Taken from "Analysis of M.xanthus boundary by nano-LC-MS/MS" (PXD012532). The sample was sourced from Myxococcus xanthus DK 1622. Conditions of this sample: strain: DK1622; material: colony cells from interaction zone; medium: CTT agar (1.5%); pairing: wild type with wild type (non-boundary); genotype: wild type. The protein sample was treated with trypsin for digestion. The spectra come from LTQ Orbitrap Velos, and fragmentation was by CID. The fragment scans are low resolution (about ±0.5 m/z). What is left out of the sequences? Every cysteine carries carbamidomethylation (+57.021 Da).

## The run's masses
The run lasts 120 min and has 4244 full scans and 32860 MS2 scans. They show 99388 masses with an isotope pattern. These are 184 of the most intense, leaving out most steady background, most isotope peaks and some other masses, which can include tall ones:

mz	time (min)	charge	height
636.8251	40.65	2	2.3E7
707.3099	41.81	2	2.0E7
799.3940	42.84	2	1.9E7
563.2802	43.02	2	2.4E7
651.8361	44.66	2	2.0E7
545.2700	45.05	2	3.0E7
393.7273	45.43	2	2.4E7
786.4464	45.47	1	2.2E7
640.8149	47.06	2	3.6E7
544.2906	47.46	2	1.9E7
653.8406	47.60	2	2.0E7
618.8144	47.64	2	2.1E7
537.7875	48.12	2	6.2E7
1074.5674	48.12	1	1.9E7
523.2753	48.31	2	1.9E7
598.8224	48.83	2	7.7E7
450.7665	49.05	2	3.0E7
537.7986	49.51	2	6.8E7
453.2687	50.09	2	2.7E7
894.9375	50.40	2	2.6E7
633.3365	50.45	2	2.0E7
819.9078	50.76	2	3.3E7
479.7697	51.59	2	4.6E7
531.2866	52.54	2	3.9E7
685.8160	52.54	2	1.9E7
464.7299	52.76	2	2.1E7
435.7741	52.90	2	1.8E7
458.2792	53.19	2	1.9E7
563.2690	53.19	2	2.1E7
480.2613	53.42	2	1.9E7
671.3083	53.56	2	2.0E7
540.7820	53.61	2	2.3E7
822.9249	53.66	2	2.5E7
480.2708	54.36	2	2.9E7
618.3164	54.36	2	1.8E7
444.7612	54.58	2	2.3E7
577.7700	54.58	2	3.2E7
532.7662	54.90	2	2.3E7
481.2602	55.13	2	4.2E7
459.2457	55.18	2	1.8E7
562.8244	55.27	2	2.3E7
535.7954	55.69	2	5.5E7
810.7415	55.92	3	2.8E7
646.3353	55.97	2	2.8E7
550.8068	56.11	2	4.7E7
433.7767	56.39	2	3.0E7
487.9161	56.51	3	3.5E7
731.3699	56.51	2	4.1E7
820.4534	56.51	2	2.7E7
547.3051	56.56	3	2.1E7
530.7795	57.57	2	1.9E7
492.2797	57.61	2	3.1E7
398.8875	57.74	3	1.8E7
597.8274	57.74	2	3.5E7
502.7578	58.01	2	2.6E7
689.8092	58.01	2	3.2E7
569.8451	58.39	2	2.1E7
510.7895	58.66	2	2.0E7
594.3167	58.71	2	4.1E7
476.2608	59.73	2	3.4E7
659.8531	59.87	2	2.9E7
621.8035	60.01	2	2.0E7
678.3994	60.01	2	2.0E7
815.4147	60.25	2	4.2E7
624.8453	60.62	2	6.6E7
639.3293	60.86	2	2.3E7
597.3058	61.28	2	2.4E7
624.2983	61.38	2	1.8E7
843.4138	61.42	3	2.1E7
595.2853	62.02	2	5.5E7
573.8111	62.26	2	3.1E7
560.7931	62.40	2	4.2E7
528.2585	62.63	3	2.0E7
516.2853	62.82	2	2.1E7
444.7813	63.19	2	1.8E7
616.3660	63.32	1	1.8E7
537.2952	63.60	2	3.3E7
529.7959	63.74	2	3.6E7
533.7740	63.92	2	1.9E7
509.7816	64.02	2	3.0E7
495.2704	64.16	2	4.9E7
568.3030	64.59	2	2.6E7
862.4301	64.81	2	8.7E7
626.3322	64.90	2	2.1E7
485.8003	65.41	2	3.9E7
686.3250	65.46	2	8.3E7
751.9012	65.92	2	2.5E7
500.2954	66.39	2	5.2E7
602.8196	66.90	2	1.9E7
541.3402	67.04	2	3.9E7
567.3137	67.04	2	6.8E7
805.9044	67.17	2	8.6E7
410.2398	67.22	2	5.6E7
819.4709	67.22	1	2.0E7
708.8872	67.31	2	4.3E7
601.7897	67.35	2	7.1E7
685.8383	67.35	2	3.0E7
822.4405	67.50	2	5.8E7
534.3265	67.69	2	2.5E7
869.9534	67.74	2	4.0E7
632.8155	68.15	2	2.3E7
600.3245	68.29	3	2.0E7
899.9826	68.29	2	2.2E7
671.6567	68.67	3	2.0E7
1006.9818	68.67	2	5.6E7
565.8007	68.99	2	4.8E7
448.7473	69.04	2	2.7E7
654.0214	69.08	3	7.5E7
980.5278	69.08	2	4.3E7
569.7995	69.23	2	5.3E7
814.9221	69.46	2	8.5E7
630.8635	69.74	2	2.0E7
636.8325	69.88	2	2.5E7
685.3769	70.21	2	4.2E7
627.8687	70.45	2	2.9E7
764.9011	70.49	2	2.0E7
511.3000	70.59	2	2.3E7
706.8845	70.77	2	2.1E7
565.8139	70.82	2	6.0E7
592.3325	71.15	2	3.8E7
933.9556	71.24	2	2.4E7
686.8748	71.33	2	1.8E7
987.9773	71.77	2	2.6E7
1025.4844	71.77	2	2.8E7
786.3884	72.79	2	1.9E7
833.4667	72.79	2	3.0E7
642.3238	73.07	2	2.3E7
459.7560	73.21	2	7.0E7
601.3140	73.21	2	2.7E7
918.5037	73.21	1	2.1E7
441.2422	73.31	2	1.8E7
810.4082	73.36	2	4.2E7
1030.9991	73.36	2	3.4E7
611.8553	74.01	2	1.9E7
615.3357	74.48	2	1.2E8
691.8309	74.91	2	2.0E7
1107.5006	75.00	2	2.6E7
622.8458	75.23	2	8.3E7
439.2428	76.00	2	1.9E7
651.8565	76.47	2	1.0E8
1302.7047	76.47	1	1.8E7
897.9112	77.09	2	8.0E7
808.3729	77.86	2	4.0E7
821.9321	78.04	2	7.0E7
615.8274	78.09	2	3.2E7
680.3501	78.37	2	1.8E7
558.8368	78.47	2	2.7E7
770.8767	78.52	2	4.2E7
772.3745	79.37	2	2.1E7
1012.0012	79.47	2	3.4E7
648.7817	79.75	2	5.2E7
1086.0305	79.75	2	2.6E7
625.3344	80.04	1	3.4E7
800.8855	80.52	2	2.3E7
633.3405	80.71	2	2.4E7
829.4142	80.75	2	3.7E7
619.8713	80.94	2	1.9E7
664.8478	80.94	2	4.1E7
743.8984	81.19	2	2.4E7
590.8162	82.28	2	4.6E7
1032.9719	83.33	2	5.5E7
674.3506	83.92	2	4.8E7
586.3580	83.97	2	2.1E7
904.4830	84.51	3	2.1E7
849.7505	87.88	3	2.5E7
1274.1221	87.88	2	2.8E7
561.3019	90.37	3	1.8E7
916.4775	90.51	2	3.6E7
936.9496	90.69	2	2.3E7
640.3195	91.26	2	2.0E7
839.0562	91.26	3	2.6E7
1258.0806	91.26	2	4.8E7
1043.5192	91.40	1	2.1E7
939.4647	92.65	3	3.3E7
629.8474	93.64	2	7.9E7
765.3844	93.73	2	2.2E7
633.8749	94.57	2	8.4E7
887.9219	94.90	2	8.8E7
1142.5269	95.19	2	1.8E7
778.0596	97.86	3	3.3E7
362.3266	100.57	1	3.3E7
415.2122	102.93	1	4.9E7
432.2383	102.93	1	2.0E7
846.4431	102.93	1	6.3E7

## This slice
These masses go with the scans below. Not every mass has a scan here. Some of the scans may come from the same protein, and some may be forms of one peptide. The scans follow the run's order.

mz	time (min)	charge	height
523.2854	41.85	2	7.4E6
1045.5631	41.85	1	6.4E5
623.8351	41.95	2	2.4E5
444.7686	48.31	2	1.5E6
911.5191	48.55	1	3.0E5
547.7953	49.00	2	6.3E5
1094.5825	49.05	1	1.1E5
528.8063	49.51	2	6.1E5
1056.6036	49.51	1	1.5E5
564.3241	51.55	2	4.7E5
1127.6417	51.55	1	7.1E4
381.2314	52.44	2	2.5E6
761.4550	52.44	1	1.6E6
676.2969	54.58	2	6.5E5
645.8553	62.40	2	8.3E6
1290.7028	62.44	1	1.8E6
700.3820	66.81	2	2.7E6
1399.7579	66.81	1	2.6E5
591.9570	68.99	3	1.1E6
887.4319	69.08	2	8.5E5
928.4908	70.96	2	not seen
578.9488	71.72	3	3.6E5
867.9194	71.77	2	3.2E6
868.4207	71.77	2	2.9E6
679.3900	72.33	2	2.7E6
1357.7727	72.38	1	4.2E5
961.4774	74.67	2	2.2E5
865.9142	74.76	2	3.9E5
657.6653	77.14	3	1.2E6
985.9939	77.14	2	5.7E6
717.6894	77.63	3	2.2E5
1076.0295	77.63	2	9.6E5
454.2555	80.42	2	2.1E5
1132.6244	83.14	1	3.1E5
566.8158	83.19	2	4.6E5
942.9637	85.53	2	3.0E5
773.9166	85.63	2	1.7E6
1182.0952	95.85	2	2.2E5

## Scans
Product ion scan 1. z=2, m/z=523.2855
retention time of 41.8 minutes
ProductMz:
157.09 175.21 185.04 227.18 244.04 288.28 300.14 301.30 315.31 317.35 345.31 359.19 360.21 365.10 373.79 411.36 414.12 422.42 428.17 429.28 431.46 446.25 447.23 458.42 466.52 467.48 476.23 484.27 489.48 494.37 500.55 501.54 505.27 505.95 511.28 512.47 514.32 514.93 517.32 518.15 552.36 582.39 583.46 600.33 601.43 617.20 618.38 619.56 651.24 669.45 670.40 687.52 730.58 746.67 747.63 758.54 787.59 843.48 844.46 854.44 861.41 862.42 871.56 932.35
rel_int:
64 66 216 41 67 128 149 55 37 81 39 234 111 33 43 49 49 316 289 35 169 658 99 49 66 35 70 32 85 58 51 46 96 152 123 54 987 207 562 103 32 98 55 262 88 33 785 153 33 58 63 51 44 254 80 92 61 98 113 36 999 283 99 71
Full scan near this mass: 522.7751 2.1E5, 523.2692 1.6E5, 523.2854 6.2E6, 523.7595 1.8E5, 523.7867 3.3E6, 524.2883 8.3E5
Likeliest peptide: LADQTASALR
Assignment confidence: very strong
Protein: Lipoprotein (MXAN_7039, Q1CWS1)
Peak assignments: 175.21: y1+; 185.04: b2+; 288.28: y2+; 300.14: b3+; 359.19: y3+; 373.79: y7++; 422.42: y8-H2O++; 428.17: b4+; 431.46: y8++; 446.25: y4+; 447.23: y4+ isotope; 511.28: b5-H2O+; 512.47: b5-H2O+ isotope; 514.32: prec-H2O++; 517.32: y5+; 518.15: y5+ isotope; 600.33: b6+; 601.43: b6+ isotope; 618.38: y6+; 619.56: y6+ isotope; 669.45: b7-H2O+; 670.40: b7-NH3+; 843.48: y8-H2O+ or a9+; 844.46: y8-NH3+; 854.44: b9-NH3+; 861.41: y8+; 862.42: y8+ isotope; 871.56: b9+

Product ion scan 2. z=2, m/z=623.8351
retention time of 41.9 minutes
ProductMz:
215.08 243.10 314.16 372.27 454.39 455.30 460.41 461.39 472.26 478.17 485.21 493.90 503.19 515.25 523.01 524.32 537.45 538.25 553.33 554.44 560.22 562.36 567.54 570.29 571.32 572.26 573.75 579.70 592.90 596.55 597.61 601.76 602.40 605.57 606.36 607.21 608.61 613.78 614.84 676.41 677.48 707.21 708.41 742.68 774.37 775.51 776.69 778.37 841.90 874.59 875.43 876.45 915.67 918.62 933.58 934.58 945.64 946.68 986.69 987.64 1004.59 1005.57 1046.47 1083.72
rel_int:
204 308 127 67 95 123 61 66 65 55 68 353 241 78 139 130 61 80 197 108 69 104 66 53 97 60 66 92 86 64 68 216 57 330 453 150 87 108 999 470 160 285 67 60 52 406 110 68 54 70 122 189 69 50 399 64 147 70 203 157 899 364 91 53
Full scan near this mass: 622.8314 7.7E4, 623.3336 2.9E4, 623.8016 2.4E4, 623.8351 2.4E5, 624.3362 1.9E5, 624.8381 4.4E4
Likeliest peptide: LEAGTVNTNTVK
Assignment confidence: very strong
Protein: Lipoprotein (MXAN_7039, Q1CWS1)
Peak assignments: 215.08: a2+; 243.10: b2+; 314.16: b3+; 454.39: b5-H2O+; 455.30: b5-NH3+; 461.39: y4+; 472.26: b5+; 553.33: b6-H2O+; 562.36: y5+; 567.54: y11++; 571.32: b6+; 614.84: prec-H2O++; 676.41: y6+; 677.48: y6+ isotope; 775.51: y7+; 776.69: y7+ isotope; 876.45: y8+; 915.67: y9-H2O+; 933.58: y9+; 934.58: y9+ isotope; 1004.59: y10+; 1005.57: y10+ isotope

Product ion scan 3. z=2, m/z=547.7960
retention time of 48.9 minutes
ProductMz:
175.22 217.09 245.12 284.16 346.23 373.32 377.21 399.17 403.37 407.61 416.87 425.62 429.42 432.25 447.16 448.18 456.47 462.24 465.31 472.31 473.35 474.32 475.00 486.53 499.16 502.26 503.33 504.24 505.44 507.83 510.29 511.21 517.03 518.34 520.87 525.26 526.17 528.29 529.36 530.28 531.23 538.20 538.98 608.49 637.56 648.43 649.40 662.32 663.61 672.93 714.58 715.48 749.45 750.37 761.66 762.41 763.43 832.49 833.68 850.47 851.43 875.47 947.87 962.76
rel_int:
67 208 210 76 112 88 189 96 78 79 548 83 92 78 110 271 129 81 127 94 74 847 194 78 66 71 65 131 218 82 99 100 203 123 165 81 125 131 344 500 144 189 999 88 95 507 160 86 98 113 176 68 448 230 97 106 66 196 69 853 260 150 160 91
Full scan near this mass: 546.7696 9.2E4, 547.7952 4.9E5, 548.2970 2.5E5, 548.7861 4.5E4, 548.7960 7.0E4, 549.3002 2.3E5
Likeliest peptide: FPTTVTATTR
Assignment confidence: very strong
Protein: Lipoprotein (MXAN_7039, Q1CWS1)
Peak assignments: 175.22: y1+; 217.09: a2+; 245.12: b2+; 346.23: b3+; 377.21: y3+; 416.87: y8-H2O++; 447.16: b4+; 448.18: y4+; 474.32: y9++; 518.34: a5+; 528.29: b5-H2O+; 538.98: prec-H2O++; 648.43: y6+; 649.40: y6+ isotope; 749.45: y7+; 750.37: y7+ isotope; 832.49: y8-H2O+; 833.68: y8-H2O+ isotope; 850.47: y8+; 851.43: y8+ isotope

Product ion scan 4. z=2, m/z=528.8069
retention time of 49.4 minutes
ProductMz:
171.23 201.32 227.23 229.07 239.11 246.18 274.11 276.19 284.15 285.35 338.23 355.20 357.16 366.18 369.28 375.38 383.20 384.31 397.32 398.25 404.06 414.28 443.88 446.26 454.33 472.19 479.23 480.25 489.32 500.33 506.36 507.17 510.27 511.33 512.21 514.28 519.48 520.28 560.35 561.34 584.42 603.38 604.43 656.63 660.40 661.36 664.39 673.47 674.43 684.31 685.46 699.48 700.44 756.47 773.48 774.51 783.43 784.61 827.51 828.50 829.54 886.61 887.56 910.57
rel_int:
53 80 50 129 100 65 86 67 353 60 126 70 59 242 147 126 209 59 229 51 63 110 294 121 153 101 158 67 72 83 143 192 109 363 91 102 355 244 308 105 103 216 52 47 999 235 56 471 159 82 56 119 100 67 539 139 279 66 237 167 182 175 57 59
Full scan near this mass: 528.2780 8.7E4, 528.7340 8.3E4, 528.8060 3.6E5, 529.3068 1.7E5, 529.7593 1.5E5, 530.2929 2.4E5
Likeliest peptide: VAIIGGENGVK
Assignment confidence: very strong
Protein: Lipoprotein (MXAN_7039, Q1CWS1)
Peak assignments: 171.23: b2+; 246.18: y2+; 284.15: b3+; 369.28: a4+; 397.32: b4+; 398.25: b4+ isotope; 443.88: y9++; 454.33: b5+; 511.33: b6+; 512.21: b6+ isotope; 519.48: prec-H2O++; 603.38: y6+; 604.43: y6+ isotope; 660.40: y7+; 661.36: y7+ isotope; 756.47: y8-NH3+; 773.48: y8+; 774.51: y8+ isotope; 886.61: y9+; 887.56: y9+ isotope; 910.57: b10+

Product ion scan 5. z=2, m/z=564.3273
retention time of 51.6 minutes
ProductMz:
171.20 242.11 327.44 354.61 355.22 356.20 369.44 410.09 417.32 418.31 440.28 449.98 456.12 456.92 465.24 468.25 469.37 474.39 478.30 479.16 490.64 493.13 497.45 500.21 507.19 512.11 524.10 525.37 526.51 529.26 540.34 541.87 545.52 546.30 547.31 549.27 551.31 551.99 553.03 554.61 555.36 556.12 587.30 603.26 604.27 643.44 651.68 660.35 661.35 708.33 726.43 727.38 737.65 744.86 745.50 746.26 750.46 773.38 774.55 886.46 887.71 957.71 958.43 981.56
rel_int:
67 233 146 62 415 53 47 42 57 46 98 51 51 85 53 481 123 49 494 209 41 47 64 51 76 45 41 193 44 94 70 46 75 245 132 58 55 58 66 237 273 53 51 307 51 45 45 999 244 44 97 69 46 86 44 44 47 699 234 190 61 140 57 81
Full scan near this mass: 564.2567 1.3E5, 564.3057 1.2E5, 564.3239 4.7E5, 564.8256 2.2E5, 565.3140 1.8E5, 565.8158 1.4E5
Compared with scan 4, this peptide measures about 71.04 Da heavier. The peaks in common include that scan's y6+, y7+, y8+ and y9+. Moved by the same mass: scan 4's b2+ to 242.11 (b3+ here), b3+ to 355.22 (b4+ here), b4+ to 468.25 (b5+ here), b5+ to 525.37 (b6+ here), b10+ to 981.56 (b11+ here).
Likeliest peptide: AVAIIGGENGVK
Assignment confidence: very strong
Protein: Lipoprotein (MXAN_7039, Q1CWS1)
Peak assignments: 171.20: b2+; 242.11: b3+; 355.22: b4+; 356.20: b4+ isotope; 417.32: y4+; 440.28: a5+; 468.25: b5+; 469.37: b5+ isotope; 525.37: b6+; 526.51: b6+ isotope; 529.26: y5-NH3+ or y11++; 546.30: y5+; 555.36: prec-H2O++; 603.26: y6+; 604.27: y6+ isotope; 660.35: y7+; 661.35: y7+ isotope; 773.38: y8+; 774.55: y8+ isotope; 886.46: y9+; 957.71: y10+; 981.56: b11+

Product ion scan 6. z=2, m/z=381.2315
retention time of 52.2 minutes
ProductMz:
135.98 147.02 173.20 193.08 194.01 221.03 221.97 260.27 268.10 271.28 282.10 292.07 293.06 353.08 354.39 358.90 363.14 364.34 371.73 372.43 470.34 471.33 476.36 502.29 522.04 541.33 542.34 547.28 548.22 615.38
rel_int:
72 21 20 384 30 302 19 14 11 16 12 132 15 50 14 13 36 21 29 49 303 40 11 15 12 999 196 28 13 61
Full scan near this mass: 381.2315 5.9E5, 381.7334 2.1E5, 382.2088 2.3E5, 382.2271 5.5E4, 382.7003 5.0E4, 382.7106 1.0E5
Likeliest peptide: GYAPILK
Assignment confidence: very strong
Protein: Lipoprotein (MXAN_7039, Q1CWS1)
Peak assignments: 135.98: imm. Y; 147.02: y1+; 193.08: a2+; 221.03: b2+; 292.07: b3+; 372.43: prec-H2O++; 470.34: y4+; 471.33: y4+ isotope; 502.29: b5+; 541.33: y5+; 542.34: y5+ isotope; 615.38: b6+

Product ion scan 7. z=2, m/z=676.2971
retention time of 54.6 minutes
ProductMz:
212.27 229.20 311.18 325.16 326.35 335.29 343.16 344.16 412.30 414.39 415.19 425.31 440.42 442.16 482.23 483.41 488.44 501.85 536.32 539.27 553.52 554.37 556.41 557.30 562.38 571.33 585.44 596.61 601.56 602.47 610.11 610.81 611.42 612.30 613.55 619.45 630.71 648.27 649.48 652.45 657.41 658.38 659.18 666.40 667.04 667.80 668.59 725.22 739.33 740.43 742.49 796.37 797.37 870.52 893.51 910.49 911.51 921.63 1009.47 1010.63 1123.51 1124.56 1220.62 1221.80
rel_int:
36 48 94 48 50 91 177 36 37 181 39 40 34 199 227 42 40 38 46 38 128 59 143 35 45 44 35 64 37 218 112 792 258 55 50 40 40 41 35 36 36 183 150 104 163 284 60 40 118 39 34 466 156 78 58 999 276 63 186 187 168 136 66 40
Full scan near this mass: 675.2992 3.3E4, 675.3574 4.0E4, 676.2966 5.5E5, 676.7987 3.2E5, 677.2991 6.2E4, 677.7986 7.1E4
Likeliest peptide: MPNVNGEQFCR
Assignment confidence: very strong
Protein: Response regulator FrzZ (frzZ, Q1D4V4)
Peak assignments: 229.20: b2+; 325.16: b3-H2O+; 335.29: y2+; 343.16: b3+; 425.31: b4-NH3+; 442.16: b4+; 482.23: y3+; 483.41: y3+ isotope; 539.27: b5-NH3+; 556.41: b5+; 557.30: b5+ isotope; 562.38: y9++; 610.81: y10++; 725.22: b7-NH3+; 739.33: y5+; 740.43: y5+ isotope; 796.37: y6+; 797.37: y6+ isotope; 870.52: b8+; 910.49: y7+; 911.51: y7+ isotope; 1009.47: y8+; 1123.51: y9+; 1124.56: y9+ isotope; 1220.62: y10+; 1221.80: y10+ isotope

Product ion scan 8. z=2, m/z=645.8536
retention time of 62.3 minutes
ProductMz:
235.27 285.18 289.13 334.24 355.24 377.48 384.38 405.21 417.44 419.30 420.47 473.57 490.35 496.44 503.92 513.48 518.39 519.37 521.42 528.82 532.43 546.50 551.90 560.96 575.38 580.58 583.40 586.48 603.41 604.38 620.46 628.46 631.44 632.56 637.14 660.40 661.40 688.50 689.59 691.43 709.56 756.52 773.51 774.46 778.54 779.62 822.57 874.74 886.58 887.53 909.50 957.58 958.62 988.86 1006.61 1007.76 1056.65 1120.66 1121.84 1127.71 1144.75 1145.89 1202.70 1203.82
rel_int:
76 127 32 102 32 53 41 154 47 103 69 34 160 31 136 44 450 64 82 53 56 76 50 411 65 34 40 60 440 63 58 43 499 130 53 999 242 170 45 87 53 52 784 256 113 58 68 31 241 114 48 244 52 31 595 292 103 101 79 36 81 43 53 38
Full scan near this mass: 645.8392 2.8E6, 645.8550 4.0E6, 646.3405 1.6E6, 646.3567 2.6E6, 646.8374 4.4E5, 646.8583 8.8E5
Compared with scan 5, the neutral mass is about 163.05 Da heavier. Shared peaks include scan 5's y4+, y5+, y6+, y7+, y8+, y9+ and y10+. Shifted by that mass: that scan's b2+ to 334.24 (b3+ here), b3+ to 405.21 (b4+ here), b4+ to 518.39 (b5+ here), b5+ to 631.44 (b6+ here), b6+ to 688.50 (b7+ here).
Likeliest peptide: YAVAIIGGENGVK
Assignment confidence: very strong
Protein: Lipoprotein (MXAN_7039, Q1CWS1)
Peak assignments: 235.27: b2+; 285.18: y3-H2O+; 334.24: b3+; 405.21: b4+; 417.44: y4+; 490.35: a5+; 518.39: b5+; 519.37: b5+ isotope; 546.50: y5+; 603.41: y6+; 604.38: y6+ isotope; 631.44: b6+; 632.56: b6+ isotope; 660.40: y7+; 661.40: y7+ isotope; 688.50: b7+; 689.59: b7+ isotope; 756.52: y8-NH3+; 773.51: y8+; 774.46: y8+ isotope; 886.58: y9+; 887.53: y9+ isotope; 957.58: y10+; 958.62: y10+ isotope; 1056.65: y11+; 1144.75: b12+; 1145.89: b12+ isotope

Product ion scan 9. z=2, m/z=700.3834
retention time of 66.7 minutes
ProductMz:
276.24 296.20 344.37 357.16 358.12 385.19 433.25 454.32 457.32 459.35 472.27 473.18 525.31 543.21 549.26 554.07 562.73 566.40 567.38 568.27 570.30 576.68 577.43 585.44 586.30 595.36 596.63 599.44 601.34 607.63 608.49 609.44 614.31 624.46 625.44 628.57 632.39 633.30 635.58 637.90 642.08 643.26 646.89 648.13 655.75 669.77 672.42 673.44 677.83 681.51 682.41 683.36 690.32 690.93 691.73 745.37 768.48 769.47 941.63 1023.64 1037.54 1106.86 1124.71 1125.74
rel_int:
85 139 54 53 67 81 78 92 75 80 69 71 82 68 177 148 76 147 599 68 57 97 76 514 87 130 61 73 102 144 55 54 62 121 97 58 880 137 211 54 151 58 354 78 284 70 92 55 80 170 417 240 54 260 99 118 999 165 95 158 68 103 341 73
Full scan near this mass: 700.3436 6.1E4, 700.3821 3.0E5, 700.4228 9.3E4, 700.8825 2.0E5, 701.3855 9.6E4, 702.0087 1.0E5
Likeliest peptide: TTAGKPVIPSATWA
Assignment confidence: very strong
Protein: Lipoprotein (MXAN_7039, Q1CWS1)
Peak assignments: 276.24: y2+; 459.35: b5+; 599.44: y12++; 614.31: y6-H2O+; 632.39: y6+; 633.30: y6+ isotope; 745.37: y7+; 768.48: b8+; 769.47: b8+ isotope; 941.63: y9+; 1023.64: b11+; 1124.71: b12+; 1125.74: b12+ isotope

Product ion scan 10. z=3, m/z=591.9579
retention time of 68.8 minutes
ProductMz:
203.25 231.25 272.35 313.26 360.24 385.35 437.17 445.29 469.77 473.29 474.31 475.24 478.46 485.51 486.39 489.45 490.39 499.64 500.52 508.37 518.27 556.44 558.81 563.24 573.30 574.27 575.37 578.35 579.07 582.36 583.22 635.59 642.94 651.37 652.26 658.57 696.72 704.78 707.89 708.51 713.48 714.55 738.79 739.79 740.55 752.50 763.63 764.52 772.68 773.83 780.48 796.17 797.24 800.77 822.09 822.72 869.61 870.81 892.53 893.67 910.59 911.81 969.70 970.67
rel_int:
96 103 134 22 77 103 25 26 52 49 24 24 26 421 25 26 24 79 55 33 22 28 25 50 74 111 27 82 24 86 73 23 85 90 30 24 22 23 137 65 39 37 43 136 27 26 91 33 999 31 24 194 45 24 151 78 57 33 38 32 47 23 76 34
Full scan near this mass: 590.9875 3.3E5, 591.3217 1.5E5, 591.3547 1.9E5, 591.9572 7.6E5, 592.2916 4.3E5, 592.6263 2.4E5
Likeliest peptide: MVELQGTAEHQLFDR
Assignment confidence: very strong
Protein: Ribonuclease PH (rph, Q1DAT4)
Peak assignments: 203.25: a2+; 231.25: b2+; 360.24: b3+; 437.17: y3+; 473.29: b4+; 508.37: y8++; 558.81: y9++; 578.35: y10-H2O++; 651.37: y11++; 707.89: y12++; 763.63: y13-H2O++; 772.68: y13++; 822.09: y14++

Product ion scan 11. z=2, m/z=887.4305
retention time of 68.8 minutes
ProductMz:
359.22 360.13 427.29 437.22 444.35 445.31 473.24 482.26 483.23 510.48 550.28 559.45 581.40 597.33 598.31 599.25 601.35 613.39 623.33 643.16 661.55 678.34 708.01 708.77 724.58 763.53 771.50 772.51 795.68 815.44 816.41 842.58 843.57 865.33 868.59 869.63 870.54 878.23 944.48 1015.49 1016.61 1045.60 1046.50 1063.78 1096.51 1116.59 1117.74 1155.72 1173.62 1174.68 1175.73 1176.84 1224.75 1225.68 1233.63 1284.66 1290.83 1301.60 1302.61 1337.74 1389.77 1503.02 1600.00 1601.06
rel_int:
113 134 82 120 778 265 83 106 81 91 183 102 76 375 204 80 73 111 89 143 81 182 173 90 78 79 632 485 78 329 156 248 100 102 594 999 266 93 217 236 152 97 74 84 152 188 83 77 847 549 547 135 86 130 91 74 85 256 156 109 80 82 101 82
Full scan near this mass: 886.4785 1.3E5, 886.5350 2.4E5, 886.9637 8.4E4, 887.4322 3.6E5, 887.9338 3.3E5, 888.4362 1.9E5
Same neutral mass as scan 10, in a different charge state and at about the same time. The peaks in common include scan 10's b3+, b4+, y3+ and y12++.
Likeliest peptide: MVELQGTAEHQLFDR
Assignment confidence: very strong
Protein: Ribonuclease PH (rph, Q1DAT4)
Peak assignments: 360.13: b3+; 437.22: y3+; 473.24: b4+; 550.28: y4+; 601.35: b5+; 678.34: y5+; 708.01: y12++; 763.53: y13-H2O++; 815.44: y6+; 816.41: y6+ isotope; 878.23: prec-H2O++; 944.48: y7+; 1015.49: y8+; 1016.61: y8+ isotope; 1096.51: b10+; 1116.59: y9+; 1117.74: y9+ isotope; 1155.72: y10-H2O+; 1173.62: y10+; 1174.68: y10+ isotope; 1284.66: y11-NH3+; 1301.60: y11+; 1302.61: y11+ isotope; 1337.74: b12+

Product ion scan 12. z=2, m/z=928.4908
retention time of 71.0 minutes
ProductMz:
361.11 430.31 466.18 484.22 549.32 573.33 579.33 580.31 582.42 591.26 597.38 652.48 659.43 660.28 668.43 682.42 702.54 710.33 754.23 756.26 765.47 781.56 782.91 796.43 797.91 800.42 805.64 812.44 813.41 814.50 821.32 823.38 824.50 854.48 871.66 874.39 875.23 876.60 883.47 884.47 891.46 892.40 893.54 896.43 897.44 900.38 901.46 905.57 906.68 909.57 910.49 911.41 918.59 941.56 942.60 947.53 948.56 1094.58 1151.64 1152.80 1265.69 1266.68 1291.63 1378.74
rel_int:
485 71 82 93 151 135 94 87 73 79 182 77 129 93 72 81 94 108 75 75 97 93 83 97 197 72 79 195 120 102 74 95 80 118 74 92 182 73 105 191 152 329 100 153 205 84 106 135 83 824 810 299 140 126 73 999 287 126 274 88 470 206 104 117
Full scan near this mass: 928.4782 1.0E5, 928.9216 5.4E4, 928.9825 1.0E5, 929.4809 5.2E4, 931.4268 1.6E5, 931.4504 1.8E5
Likeliest peptide: YVNTLNGFPTTVTATTR
Assignment confidence: strong
Protein: Lipoprotein (MXAN_7039, Q1CWS1)
Peak assignments: 430.31: y4-H2O+; 549.32: y5+; 573.33: b5-H2O+; 591.26: b5+; 891.46: b8-H2O+; 892.40: b8-NH3+; 893.54: b8-NH3+ isotope; 909.57: b8+; 947.53: y9+; 948.56: y9+ isotope; 1094.58: y10+; 1151.64: y11+; 1152.80: y11+ isotope; 1265.69: y12+; 1266.68: y12+ isotope; 1378.74: y13+

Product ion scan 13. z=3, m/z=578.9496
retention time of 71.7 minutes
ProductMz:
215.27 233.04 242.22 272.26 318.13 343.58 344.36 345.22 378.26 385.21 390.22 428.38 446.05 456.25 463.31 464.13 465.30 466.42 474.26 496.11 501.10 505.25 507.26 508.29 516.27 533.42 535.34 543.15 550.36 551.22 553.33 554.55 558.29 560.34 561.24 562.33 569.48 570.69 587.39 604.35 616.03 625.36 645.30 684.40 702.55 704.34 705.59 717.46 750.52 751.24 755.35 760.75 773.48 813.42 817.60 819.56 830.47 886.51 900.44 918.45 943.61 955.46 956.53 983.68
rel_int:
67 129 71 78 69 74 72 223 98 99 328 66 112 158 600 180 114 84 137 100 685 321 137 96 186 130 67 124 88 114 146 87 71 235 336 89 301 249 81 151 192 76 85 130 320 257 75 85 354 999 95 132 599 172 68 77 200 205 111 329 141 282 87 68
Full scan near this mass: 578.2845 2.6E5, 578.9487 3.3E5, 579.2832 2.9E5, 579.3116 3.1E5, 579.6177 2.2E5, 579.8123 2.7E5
Likeliest peptide: TLTLDCDVLQADGGTR
Assignment confidence: strong
Protein: Ribonuclease PH (rph, Q1DAT4)
Peak assignments: 390.22: y4+; 505.25: y5+; 507.26: b9-H2O++ or y10-H2O++; 558.29: y6-H2O+; 587.39: y11-H2O++; 616.03: b11++; 704.34: y7+ or b6+; 760.75: y14++; 900.44: b8-H2O+; 918.45: b8+

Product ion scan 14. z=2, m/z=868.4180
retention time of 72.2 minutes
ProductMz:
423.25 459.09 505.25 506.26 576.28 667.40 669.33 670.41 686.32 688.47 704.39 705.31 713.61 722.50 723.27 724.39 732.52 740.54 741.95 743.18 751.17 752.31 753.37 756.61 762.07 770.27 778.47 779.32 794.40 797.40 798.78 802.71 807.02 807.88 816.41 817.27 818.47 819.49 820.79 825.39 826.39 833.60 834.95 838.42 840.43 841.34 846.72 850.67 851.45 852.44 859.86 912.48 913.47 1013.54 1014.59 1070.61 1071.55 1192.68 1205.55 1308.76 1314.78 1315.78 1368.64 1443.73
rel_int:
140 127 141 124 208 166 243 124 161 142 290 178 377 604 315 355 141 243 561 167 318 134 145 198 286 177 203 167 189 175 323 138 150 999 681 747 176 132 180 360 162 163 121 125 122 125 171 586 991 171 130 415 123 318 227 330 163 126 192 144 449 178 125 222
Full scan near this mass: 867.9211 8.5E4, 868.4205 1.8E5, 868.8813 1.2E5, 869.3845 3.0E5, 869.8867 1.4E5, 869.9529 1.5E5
Likeliest peptide: TLTLDCDVLQ(deam)ADGGTR
Assignment confidence: weak
Close rivals: TLTLDCDVLQADGGTR with an M+1 precursor (very weak)
Protein: Ribonuclease PH (rph, Q1DAT4), if the peptide is right
Peak assignments under the best match: 505.25: y5+; 576.28: y6+; 686.32: b6-H2O+; 704.39: b6+; 1013.54: b9-H2O+; 1014.59: b9-H2O+ isotope; 1192.68: y11+; 1443.73: b14-NH3+

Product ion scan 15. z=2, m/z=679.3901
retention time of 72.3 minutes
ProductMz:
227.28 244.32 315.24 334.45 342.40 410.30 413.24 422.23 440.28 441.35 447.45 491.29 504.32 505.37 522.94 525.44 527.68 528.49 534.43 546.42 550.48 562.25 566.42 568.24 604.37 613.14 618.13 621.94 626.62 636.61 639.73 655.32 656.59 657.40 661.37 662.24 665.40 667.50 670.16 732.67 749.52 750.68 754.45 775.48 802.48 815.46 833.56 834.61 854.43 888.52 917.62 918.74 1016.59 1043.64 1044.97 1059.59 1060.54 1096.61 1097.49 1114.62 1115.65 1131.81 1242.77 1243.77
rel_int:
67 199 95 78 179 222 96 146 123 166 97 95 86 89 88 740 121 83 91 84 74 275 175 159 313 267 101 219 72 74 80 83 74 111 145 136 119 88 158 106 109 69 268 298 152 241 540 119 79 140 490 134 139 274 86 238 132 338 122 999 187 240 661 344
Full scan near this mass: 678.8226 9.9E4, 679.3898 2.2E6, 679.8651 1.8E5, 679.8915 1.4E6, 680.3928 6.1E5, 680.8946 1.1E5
Likeliest peptide: IIDVYAGTPLAKP
Assignment confidence: very strong
Protein: Lipoprotein (MXAN_7039, Q1CWS1)
Peak assignments: 227.28: b2+; 244.32: y2+; 315.24: y3+; 342.40: b3+ or y7++; 410.30: y4-H2O+; 441.35: b4+; 525.44: y5+; 566.42: y11++; 604.37: b5+; 621.94: b12++; 626.62: y6+; 657.40: b6-H2O+; 754.45: y8+; 815.46: b8-H2O+; 833.56: b8+; 834.61: b8+ isotope; 917.62: y9+; 918.74: y9+ isotope; 1016.59: y10+; 1043.64: b10+; 1096.61: b11-H2O+; 1097.49: b11-H2O+ isotope; 1114.62: b11+; 1115.65: b11+ isotope; 1131.81: y11+; 1242.77: b12+; 1243.77: b12+ isotope

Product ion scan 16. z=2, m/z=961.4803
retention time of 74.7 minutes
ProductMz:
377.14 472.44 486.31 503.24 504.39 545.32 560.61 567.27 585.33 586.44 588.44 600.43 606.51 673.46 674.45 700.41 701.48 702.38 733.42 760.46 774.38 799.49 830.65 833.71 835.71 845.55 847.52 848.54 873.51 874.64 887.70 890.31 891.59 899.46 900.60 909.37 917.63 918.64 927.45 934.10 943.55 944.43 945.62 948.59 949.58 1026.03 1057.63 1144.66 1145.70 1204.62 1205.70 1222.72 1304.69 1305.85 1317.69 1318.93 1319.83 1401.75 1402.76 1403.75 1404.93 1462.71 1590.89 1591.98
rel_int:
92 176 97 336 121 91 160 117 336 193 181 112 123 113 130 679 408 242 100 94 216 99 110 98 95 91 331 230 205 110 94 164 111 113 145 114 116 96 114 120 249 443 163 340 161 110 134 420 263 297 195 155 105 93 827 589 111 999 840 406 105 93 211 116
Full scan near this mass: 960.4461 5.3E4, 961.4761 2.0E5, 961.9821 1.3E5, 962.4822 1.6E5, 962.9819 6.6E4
Likeliest peptide: FSGAGTPCPVTFPTEVVR
Assignment confidence: strong
Protein: Lipoprotein (MXAN_5739, Q1D0E7)
Peak assignments: 503.24: b6-H2O+; 504.39: b6-H2O+ isotope; 585.33: y5-H2O+; 700.41: y6+; 847.52: y7+; 848.54: y7+ isotope; 948.59: y8+; 949.58: y8+ isotope; 1144.66: y10+; 1145.70: y10+ isotope; 1204.62: b12-H2O+; 1205.70: b12-H2O+ isotope; 1222.72: b12+; 1304.69: y11+; 1305.85: y11+ isotope; 1401.75: y12+; 1402.76: y12+ isotope

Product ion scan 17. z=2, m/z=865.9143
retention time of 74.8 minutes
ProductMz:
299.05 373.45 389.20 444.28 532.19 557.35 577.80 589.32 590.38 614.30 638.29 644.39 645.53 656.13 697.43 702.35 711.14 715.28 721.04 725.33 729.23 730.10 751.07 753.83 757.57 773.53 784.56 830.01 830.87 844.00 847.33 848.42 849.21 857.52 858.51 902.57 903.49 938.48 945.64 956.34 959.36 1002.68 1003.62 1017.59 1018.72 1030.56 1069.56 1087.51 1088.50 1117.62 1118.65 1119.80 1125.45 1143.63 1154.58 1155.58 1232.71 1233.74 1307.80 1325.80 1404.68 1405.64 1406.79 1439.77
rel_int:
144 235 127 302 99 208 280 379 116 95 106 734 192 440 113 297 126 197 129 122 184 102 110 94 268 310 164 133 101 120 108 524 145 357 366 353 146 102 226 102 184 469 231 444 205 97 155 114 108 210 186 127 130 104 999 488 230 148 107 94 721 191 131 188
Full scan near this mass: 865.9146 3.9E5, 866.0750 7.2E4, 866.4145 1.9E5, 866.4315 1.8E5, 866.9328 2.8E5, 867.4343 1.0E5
Likeliest peptide: YYGDDDGSTLSLAVVR
Assignment confidence: very strong
Protein: Lipoprotein (MXAN_5739, Q1D0E7)
Peak assignments: 299.05: a2+; 444.28: y4+; 557.35: y5+; 614.30: b5+; 644.39: y6+; 645.53: y6+ isotope; 711.14: b6-H2O+; 729.23: b6+; 730.10: b6+ isotope; 757.57: y7+; 784.56: y15++; 858.51: y8+; 945.64: y9+; 956.34: b9-H2O+; 1002.68: y10+; 1003.62: y10+ isotope; 1087.51: b10+; 1117.62: y11+; 1118.65: y11+ isotope; 1232.71: y12+; 1233.74: y12+ isotope; 1404.68: y14+; 1405.64: y14+ isotope

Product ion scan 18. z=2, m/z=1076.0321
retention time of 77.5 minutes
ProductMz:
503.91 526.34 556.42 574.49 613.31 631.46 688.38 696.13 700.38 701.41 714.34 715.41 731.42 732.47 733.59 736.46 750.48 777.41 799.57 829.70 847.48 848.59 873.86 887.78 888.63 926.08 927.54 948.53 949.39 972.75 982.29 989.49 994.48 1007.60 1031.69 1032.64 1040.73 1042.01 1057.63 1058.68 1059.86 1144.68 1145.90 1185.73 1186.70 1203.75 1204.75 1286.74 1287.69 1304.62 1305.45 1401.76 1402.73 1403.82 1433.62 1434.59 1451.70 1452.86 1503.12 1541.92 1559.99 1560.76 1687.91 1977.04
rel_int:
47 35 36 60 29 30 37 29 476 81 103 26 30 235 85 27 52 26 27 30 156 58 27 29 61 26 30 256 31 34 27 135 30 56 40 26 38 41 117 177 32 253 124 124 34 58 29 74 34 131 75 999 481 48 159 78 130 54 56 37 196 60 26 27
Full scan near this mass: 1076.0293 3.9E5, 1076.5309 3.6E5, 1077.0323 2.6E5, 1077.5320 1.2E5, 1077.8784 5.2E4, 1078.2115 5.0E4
Against scan 16, this peptide measures about 229.10 Da heavier. Recurring here: that scan's y6+, y7+, y8+, y10+ and y12+. Shifted by that mass: scan 16's b12+ to 1451.70 (b15+ here).
Likeliest peptide: ATGFSGAGTPCPVTFPTEVVR
Assignment confidence: very strong
Protein: Lipoprotein (MXAN_5739, Q1D0E7)
Peak assignments: 631.46: b8-H2O+; 700.38: y6+; 732.47: b9-H2O+; 733.59: b9-H2O+ isotope; 750.48: b9+; 847.48: y7+; 848.59: y7+ isotope; 948.53: y8+; 949.39: y8+ isotope; 989.49: b11-H2O+; 1007.60: b11+; 1040.73: y20++; 1144.68: y10+; 1304.62: b14+ or y11+; 1401.76: y12+; 1402.73: y12+ isotope; 1433.62: b15-H2O+; 1434.59: b15-H2O+ isotope; 1451.70: b15+; 1452.86: b15+ isotope; 1541.92: y14-H2O+; 1559.99: y14+; 1687.91: y16+; 1977.04: b20+

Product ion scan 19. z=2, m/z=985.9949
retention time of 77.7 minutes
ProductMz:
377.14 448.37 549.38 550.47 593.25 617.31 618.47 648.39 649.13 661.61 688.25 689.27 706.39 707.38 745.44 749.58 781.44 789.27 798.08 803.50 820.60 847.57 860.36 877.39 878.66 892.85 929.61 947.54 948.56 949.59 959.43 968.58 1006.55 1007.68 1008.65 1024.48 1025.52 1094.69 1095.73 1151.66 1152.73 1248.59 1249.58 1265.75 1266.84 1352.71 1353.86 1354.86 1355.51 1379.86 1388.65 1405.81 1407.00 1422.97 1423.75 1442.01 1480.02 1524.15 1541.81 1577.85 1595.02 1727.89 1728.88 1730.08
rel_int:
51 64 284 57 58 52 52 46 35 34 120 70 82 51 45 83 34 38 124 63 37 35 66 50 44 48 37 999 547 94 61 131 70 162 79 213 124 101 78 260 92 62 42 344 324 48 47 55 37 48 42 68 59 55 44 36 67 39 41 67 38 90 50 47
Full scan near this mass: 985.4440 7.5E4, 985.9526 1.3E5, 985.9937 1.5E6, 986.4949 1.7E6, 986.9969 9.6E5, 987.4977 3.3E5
Against scan 12, this peptide measures about 115.01 Da heavier. Shared peaks include that scan's y5+, y9+, y10+, y11+ and y12+. Moved by the same mass: that scan's b5+ to 706.39 (b6+ here), b8+ to 1024.48 (b9+ here).
Likeliest peptide: DYVNTLNGFPTTVTATTR
Assignment confidence: very strong
Protein: Lipoprotein (MXAN_7039, Q1CWS1)
Peak assignments: 377.14: y3+; 448.37: y4+; 549.38: y5+; 550.47: y5+ isotope; 593.25: b5+; 648.39: y6+; 688.25: b6-H2O+; 689.27: b6-H2O+ isotope; 706.39: b6+; 749.58: y7+; 803.50: b7-NH3+; 820.60: b7+; 860.36: b8-NH3+; 877.39: b8+; 929.61: y9-H2O+; 947.54: y9+; 948.56: y9+ isotope; 1006.55: b9-H2O+; 1024.48: b9+; 1025.52: b9+ isotope; 1094.69: y10+; 1095.73: y10+ isotope; 1151.66: y11+; 1152.73: y11+ isotope; 1265.75: y12+; 1266.84: y12+ isotope; 1405.81: b13-NH3+; 1407.00: b13-NH3+ isotope; 1577.85: b15-NH3+

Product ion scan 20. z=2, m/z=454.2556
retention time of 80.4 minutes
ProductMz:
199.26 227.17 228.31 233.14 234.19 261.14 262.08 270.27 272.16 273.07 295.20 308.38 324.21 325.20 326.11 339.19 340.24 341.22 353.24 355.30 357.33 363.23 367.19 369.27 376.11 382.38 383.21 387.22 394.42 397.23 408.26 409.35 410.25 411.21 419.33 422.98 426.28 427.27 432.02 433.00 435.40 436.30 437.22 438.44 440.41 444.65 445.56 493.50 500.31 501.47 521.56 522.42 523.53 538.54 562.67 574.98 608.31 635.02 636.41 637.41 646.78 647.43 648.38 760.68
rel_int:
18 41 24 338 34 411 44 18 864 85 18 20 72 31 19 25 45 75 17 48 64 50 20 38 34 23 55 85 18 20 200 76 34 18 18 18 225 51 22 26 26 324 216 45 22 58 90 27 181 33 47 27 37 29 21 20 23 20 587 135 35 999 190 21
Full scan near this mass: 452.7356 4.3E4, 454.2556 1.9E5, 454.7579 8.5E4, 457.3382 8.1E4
Likeliest peptide: FLFIDPR
Assignment confidence: very strong
Protein: Type II secretion system protein F domain protein (MXAN_4651, Q1D3F6)
Peak assignments: 233.14: a2+; 261.14: b2+; 272.16: y2+; 369.27: y3-H2O+; 387.22: y3+; 408.26: b3+; 409.35: b3+ isotope; 445.56: prec-H2O++; 500.31: y4+; 501.47: y4+ isotope; 636.41: b5+; 637.41: b5+ isotope; 647.43: y5+; 648.38: y5+ isotope

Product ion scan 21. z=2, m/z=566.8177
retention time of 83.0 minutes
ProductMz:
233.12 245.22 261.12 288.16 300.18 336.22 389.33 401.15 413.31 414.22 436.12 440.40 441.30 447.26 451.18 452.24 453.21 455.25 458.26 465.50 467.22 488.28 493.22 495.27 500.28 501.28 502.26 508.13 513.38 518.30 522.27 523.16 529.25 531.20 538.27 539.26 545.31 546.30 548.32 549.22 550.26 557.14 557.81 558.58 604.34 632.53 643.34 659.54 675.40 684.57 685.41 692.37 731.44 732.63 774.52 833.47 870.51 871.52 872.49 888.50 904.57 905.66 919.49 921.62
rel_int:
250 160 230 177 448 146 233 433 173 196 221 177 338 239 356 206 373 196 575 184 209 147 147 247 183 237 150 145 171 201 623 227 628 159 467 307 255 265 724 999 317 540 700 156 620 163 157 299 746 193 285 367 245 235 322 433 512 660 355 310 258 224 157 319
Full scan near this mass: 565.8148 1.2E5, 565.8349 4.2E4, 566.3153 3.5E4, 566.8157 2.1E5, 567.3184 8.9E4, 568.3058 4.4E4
Against scan 15, this peptide measures about 225.14 Da lighter. Recurring here: scan 15's b4+, b5+ and b8+. Shifted by that mass: that scan's y5+ to 300.18 (y3+ here), y6+ to 401.15 (y4+ here), y8+ to 529.25 (y6+ here), y9+ to 692.37 (y7+ here).
Likeliest peptide: IIDVYAGTPLA
Assignment confidence: very strong
Protein: Lipoprotein (MXAN_7039, Q1CWS1)
Peak assignments: 300.18: y3+; 401.15: y4+; 413.31: a4+; 441.30: b4+; 458.26: y5+; 529.25: y6+; 557.81: prec-H2O++; 604.34: b5+; 675.40: b6+; 692.37: y7+; 833.47: b8+

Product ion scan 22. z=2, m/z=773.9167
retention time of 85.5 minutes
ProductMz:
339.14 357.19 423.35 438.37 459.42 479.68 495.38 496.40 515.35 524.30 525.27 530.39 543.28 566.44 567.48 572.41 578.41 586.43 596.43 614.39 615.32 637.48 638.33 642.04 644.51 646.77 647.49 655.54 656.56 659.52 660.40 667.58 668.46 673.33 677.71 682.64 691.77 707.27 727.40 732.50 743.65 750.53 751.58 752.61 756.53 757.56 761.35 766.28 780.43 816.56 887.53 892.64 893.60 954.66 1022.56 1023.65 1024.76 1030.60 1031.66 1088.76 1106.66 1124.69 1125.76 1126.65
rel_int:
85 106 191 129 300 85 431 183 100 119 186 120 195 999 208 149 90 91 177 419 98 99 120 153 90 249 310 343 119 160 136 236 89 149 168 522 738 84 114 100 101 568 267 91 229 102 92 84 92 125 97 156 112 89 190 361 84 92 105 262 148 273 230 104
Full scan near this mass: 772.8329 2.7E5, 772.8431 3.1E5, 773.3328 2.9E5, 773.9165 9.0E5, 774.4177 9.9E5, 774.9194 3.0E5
Relative to scan 9, this peptide measures about 147.07 Da heavier. Recurring here: scan 9's b5+, b11+ and b12+. Shifted by that mass: scan 9's y2+ to 423.35 (y3+ here), y7+ to 892.64 (y8+ here), y9+ to 1088.76 (y10+ here).
Likeliest peptide: TTAGKPVIPSATWAF
Assignment confidence: very strong
Protein: Lipoprotein (MXAN_7039, Q1CWS1)
Peak assignments: 423.35: y3+; 459.42: b5+; 524.30: y4+; 637.48: b7-H2O+ or y12++; 655.54: b7+; 656.56: b7+ isotope; 682.64: y6+ or b14-H2O++; 691.77: b14++; 750.53: b8-H2O+; 892.64: y8+; 893.60: y8+ isotope; 1023.65: b11+; 1024.76: b11+ isotope; 1088.76: y10+; 1124.69: b12+; 1125.76: b12+ isotope

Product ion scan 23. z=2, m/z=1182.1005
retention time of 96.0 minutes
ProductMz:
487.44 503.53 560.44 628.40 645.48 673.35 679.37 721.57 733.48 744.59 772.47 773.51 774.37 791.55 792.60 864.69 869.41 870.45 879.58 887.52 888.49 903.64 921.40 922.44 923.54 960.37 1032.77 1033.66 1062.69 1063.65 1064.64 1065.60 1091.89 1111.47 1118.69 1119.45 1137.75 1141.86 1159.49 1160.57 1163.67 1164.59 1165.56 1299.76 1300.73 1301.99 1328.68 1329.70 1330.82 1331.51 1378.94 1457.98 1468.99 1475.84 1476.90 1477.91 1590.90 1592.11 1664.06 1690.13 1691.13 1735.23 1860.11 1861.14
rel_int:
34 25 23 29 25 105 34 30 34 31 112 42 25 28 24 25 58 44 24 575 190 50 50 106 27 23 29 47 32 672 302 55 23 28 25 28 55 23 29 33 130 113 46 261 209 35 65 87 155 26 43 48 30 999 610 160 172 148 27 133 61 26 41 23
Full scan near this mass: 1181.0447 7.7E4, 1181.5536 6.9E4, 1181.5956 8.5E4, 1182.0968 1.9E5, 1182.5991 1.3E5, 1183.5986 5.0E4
Likeliest peptide: HAFFGIVDPSLDPSSAASQFLR with an M+1 precursor
Assignment confidence: strong
Protein: Lipoprotein (MXAN_7039, Q1CWS1)
Peak assignments: 560.44: b5+; 645.48: a6+; 673.35: b6+; 721.57: y6+; 744.59: a7+; 772.47: b7+; 773.51: b7+ isotope; 869.41: b8-H2O+; 879.58: y8+; 887.52: b8+; 888.49: b8+ isotope; 1063.65: y10+; 1064.64: y10+ isotope; 1160.57: y11-H2O+; 1299.76: b12+; 1300.73: b12+ isotope; 1475.84: y14+; 1476.90: y14+ isotope; 1590.90: y15+; 1690.13: y16+; 1691.13: y16+ isotope; 1860.11: y18+; 1861.14: y18+ isotope

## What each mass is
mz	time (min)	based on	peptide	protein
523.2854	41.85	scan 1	LADQTASALR	Lipoprotein (Q1CWS1)
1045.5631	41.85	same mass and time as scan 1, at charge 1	LADQTASALR	Lipoprotein (Q1CWS1)
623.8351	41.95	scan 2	LEAGTVNTNTVK	Lipoprotein (Q1CWS1)
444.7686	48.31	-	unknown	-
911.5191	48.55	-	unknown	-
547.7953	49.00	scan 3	FPTTVTATTR	Lipoprotein (Q1CWS1)
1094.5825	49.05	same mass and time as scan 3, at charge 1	FPTTVTATTR	Lipoprotein (Q1CWS1)
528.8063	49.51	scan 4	VAIIGGENGVK	Lipoprotein (Q1CWS1)
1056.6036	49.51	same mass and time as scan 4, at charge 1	VAIIGGENGVK	Lipoprotein (Q1CWS1)
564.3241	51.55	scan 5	AVAIIGGENGVK	Lipoprotein (Q1CWS1)
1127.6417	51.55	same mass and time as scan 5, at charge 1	AVAIIGGENGVK	Lipoprotein (Q1CWS1)
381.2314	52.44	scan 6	GYAPILK	Lipoprotein (Q1CWS1)
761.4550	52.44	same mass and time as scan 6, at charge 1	GYAPILK	Lipoprotein (Q1CWS1)
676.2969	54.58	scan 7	MPNVNGEQFCR	frzZ
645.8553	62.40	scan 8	YAVAIIGGENGVK	Lipoprotein (Q1CWS1)
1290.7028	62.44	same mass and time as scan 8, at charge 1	YAVAIIGGENGVK	Lipoprotein (Q1CWS1)
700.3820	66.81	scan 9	TTAGKPVIPSATWA	Lipoprotein (Q1CWS1)
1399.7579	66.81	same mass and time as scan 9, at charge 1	TTAGKPVIPSATWA	Lipoprotein (Q1CWS1)
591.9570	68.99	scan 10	MVELQGTAEHQLFDR	rph
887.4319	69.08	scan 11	MVELQGTAEHQLFDR	rph
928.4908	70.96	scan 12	YVNTLNGFPTTVTATTR	Lipoprotein (Q1CWS1)
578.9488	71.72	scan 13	TLTLDCDVLQADGGTR	rph
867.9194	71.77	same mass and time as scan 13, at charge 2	TLTLDCDVLQADGGTR	rph
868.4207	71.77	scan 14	TLTLDCDVLQ(deam)ADGGTR (only a guess)	rph, if the peptide is right
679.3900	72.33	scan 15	IIDVYAGTPLAKP	Lipoprotein (Q1CWS1)
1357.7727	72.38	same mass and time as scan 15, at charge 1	IIDVYAGTPLAKP	Lipoprotein (Q1CWS1)
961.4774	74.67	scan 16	FSGAGTPCPVTFPTEVVR	Lipoprotein (Q1D0E7)
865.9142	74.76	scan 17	YYGDDDGSTLSLAVVR	Lipoprotein (Q1D0E7)
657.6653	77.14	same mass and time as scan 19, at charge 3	DYVNTLNGFPTTVTATTR	Lipoprotein (Q1CWS1)
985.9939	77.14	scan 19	DYVNTLNGFPTTVTATTR	Lipoprotein (Q1CWS1)
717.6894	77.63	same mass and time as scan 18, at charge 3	ATGFSGAGTPCPVTFPTEVVR	Lipoprotein (Q1D0E7)
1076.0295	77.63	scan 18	ATGFSGAGTPCPVTFPTEVVR	Lipoprotein (Q1D0E7)
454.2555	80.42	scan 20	FLFIDPR	Type II secretion system protein F domain protein (Q1D3F6)
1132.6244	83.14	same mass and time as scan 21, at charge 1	IIDVYAGTPLA	Lipoprotein (Q1CWS1)
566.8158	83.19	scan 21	IIDVYAGTPLA	Lipoprotein (Q1CWS1)
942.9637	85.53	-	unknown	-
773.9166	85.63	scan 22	TTAGKPVIPSATWAF	Lipoprotein (Q1CWS1)
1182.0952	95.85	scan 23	HAFFGIVDPSLDPSSAASQFLR with an M+1 precursor	Lipoprotein (Q1CWS1)

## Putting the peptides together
- Scans 1, 2, 3, 4, 5, 6, 8, 9, 12, 15, 19, 21, 22 and 23: 14 peptides of Lipoprotein (MXAN_7039, Q1CWS1). These scans cover residues 98-115, 119-143, 174-201, 237-246, 253-259 and 971-992 of its 1015 residues.
- Scans 10, 11 and 13: 2 peptides of Ribonuclease PH (rph, Q1DAT4). These scans cover residues 111-126 and 197-211 of its 237 residues. Scan 14 may belong here too.
- Scans 16, 17 and 18: 3 peptides of Lipoprotein (MXAN_5739, Q1D0E7). These scans cover residues 69-84 and 116-136 of its 187 residues.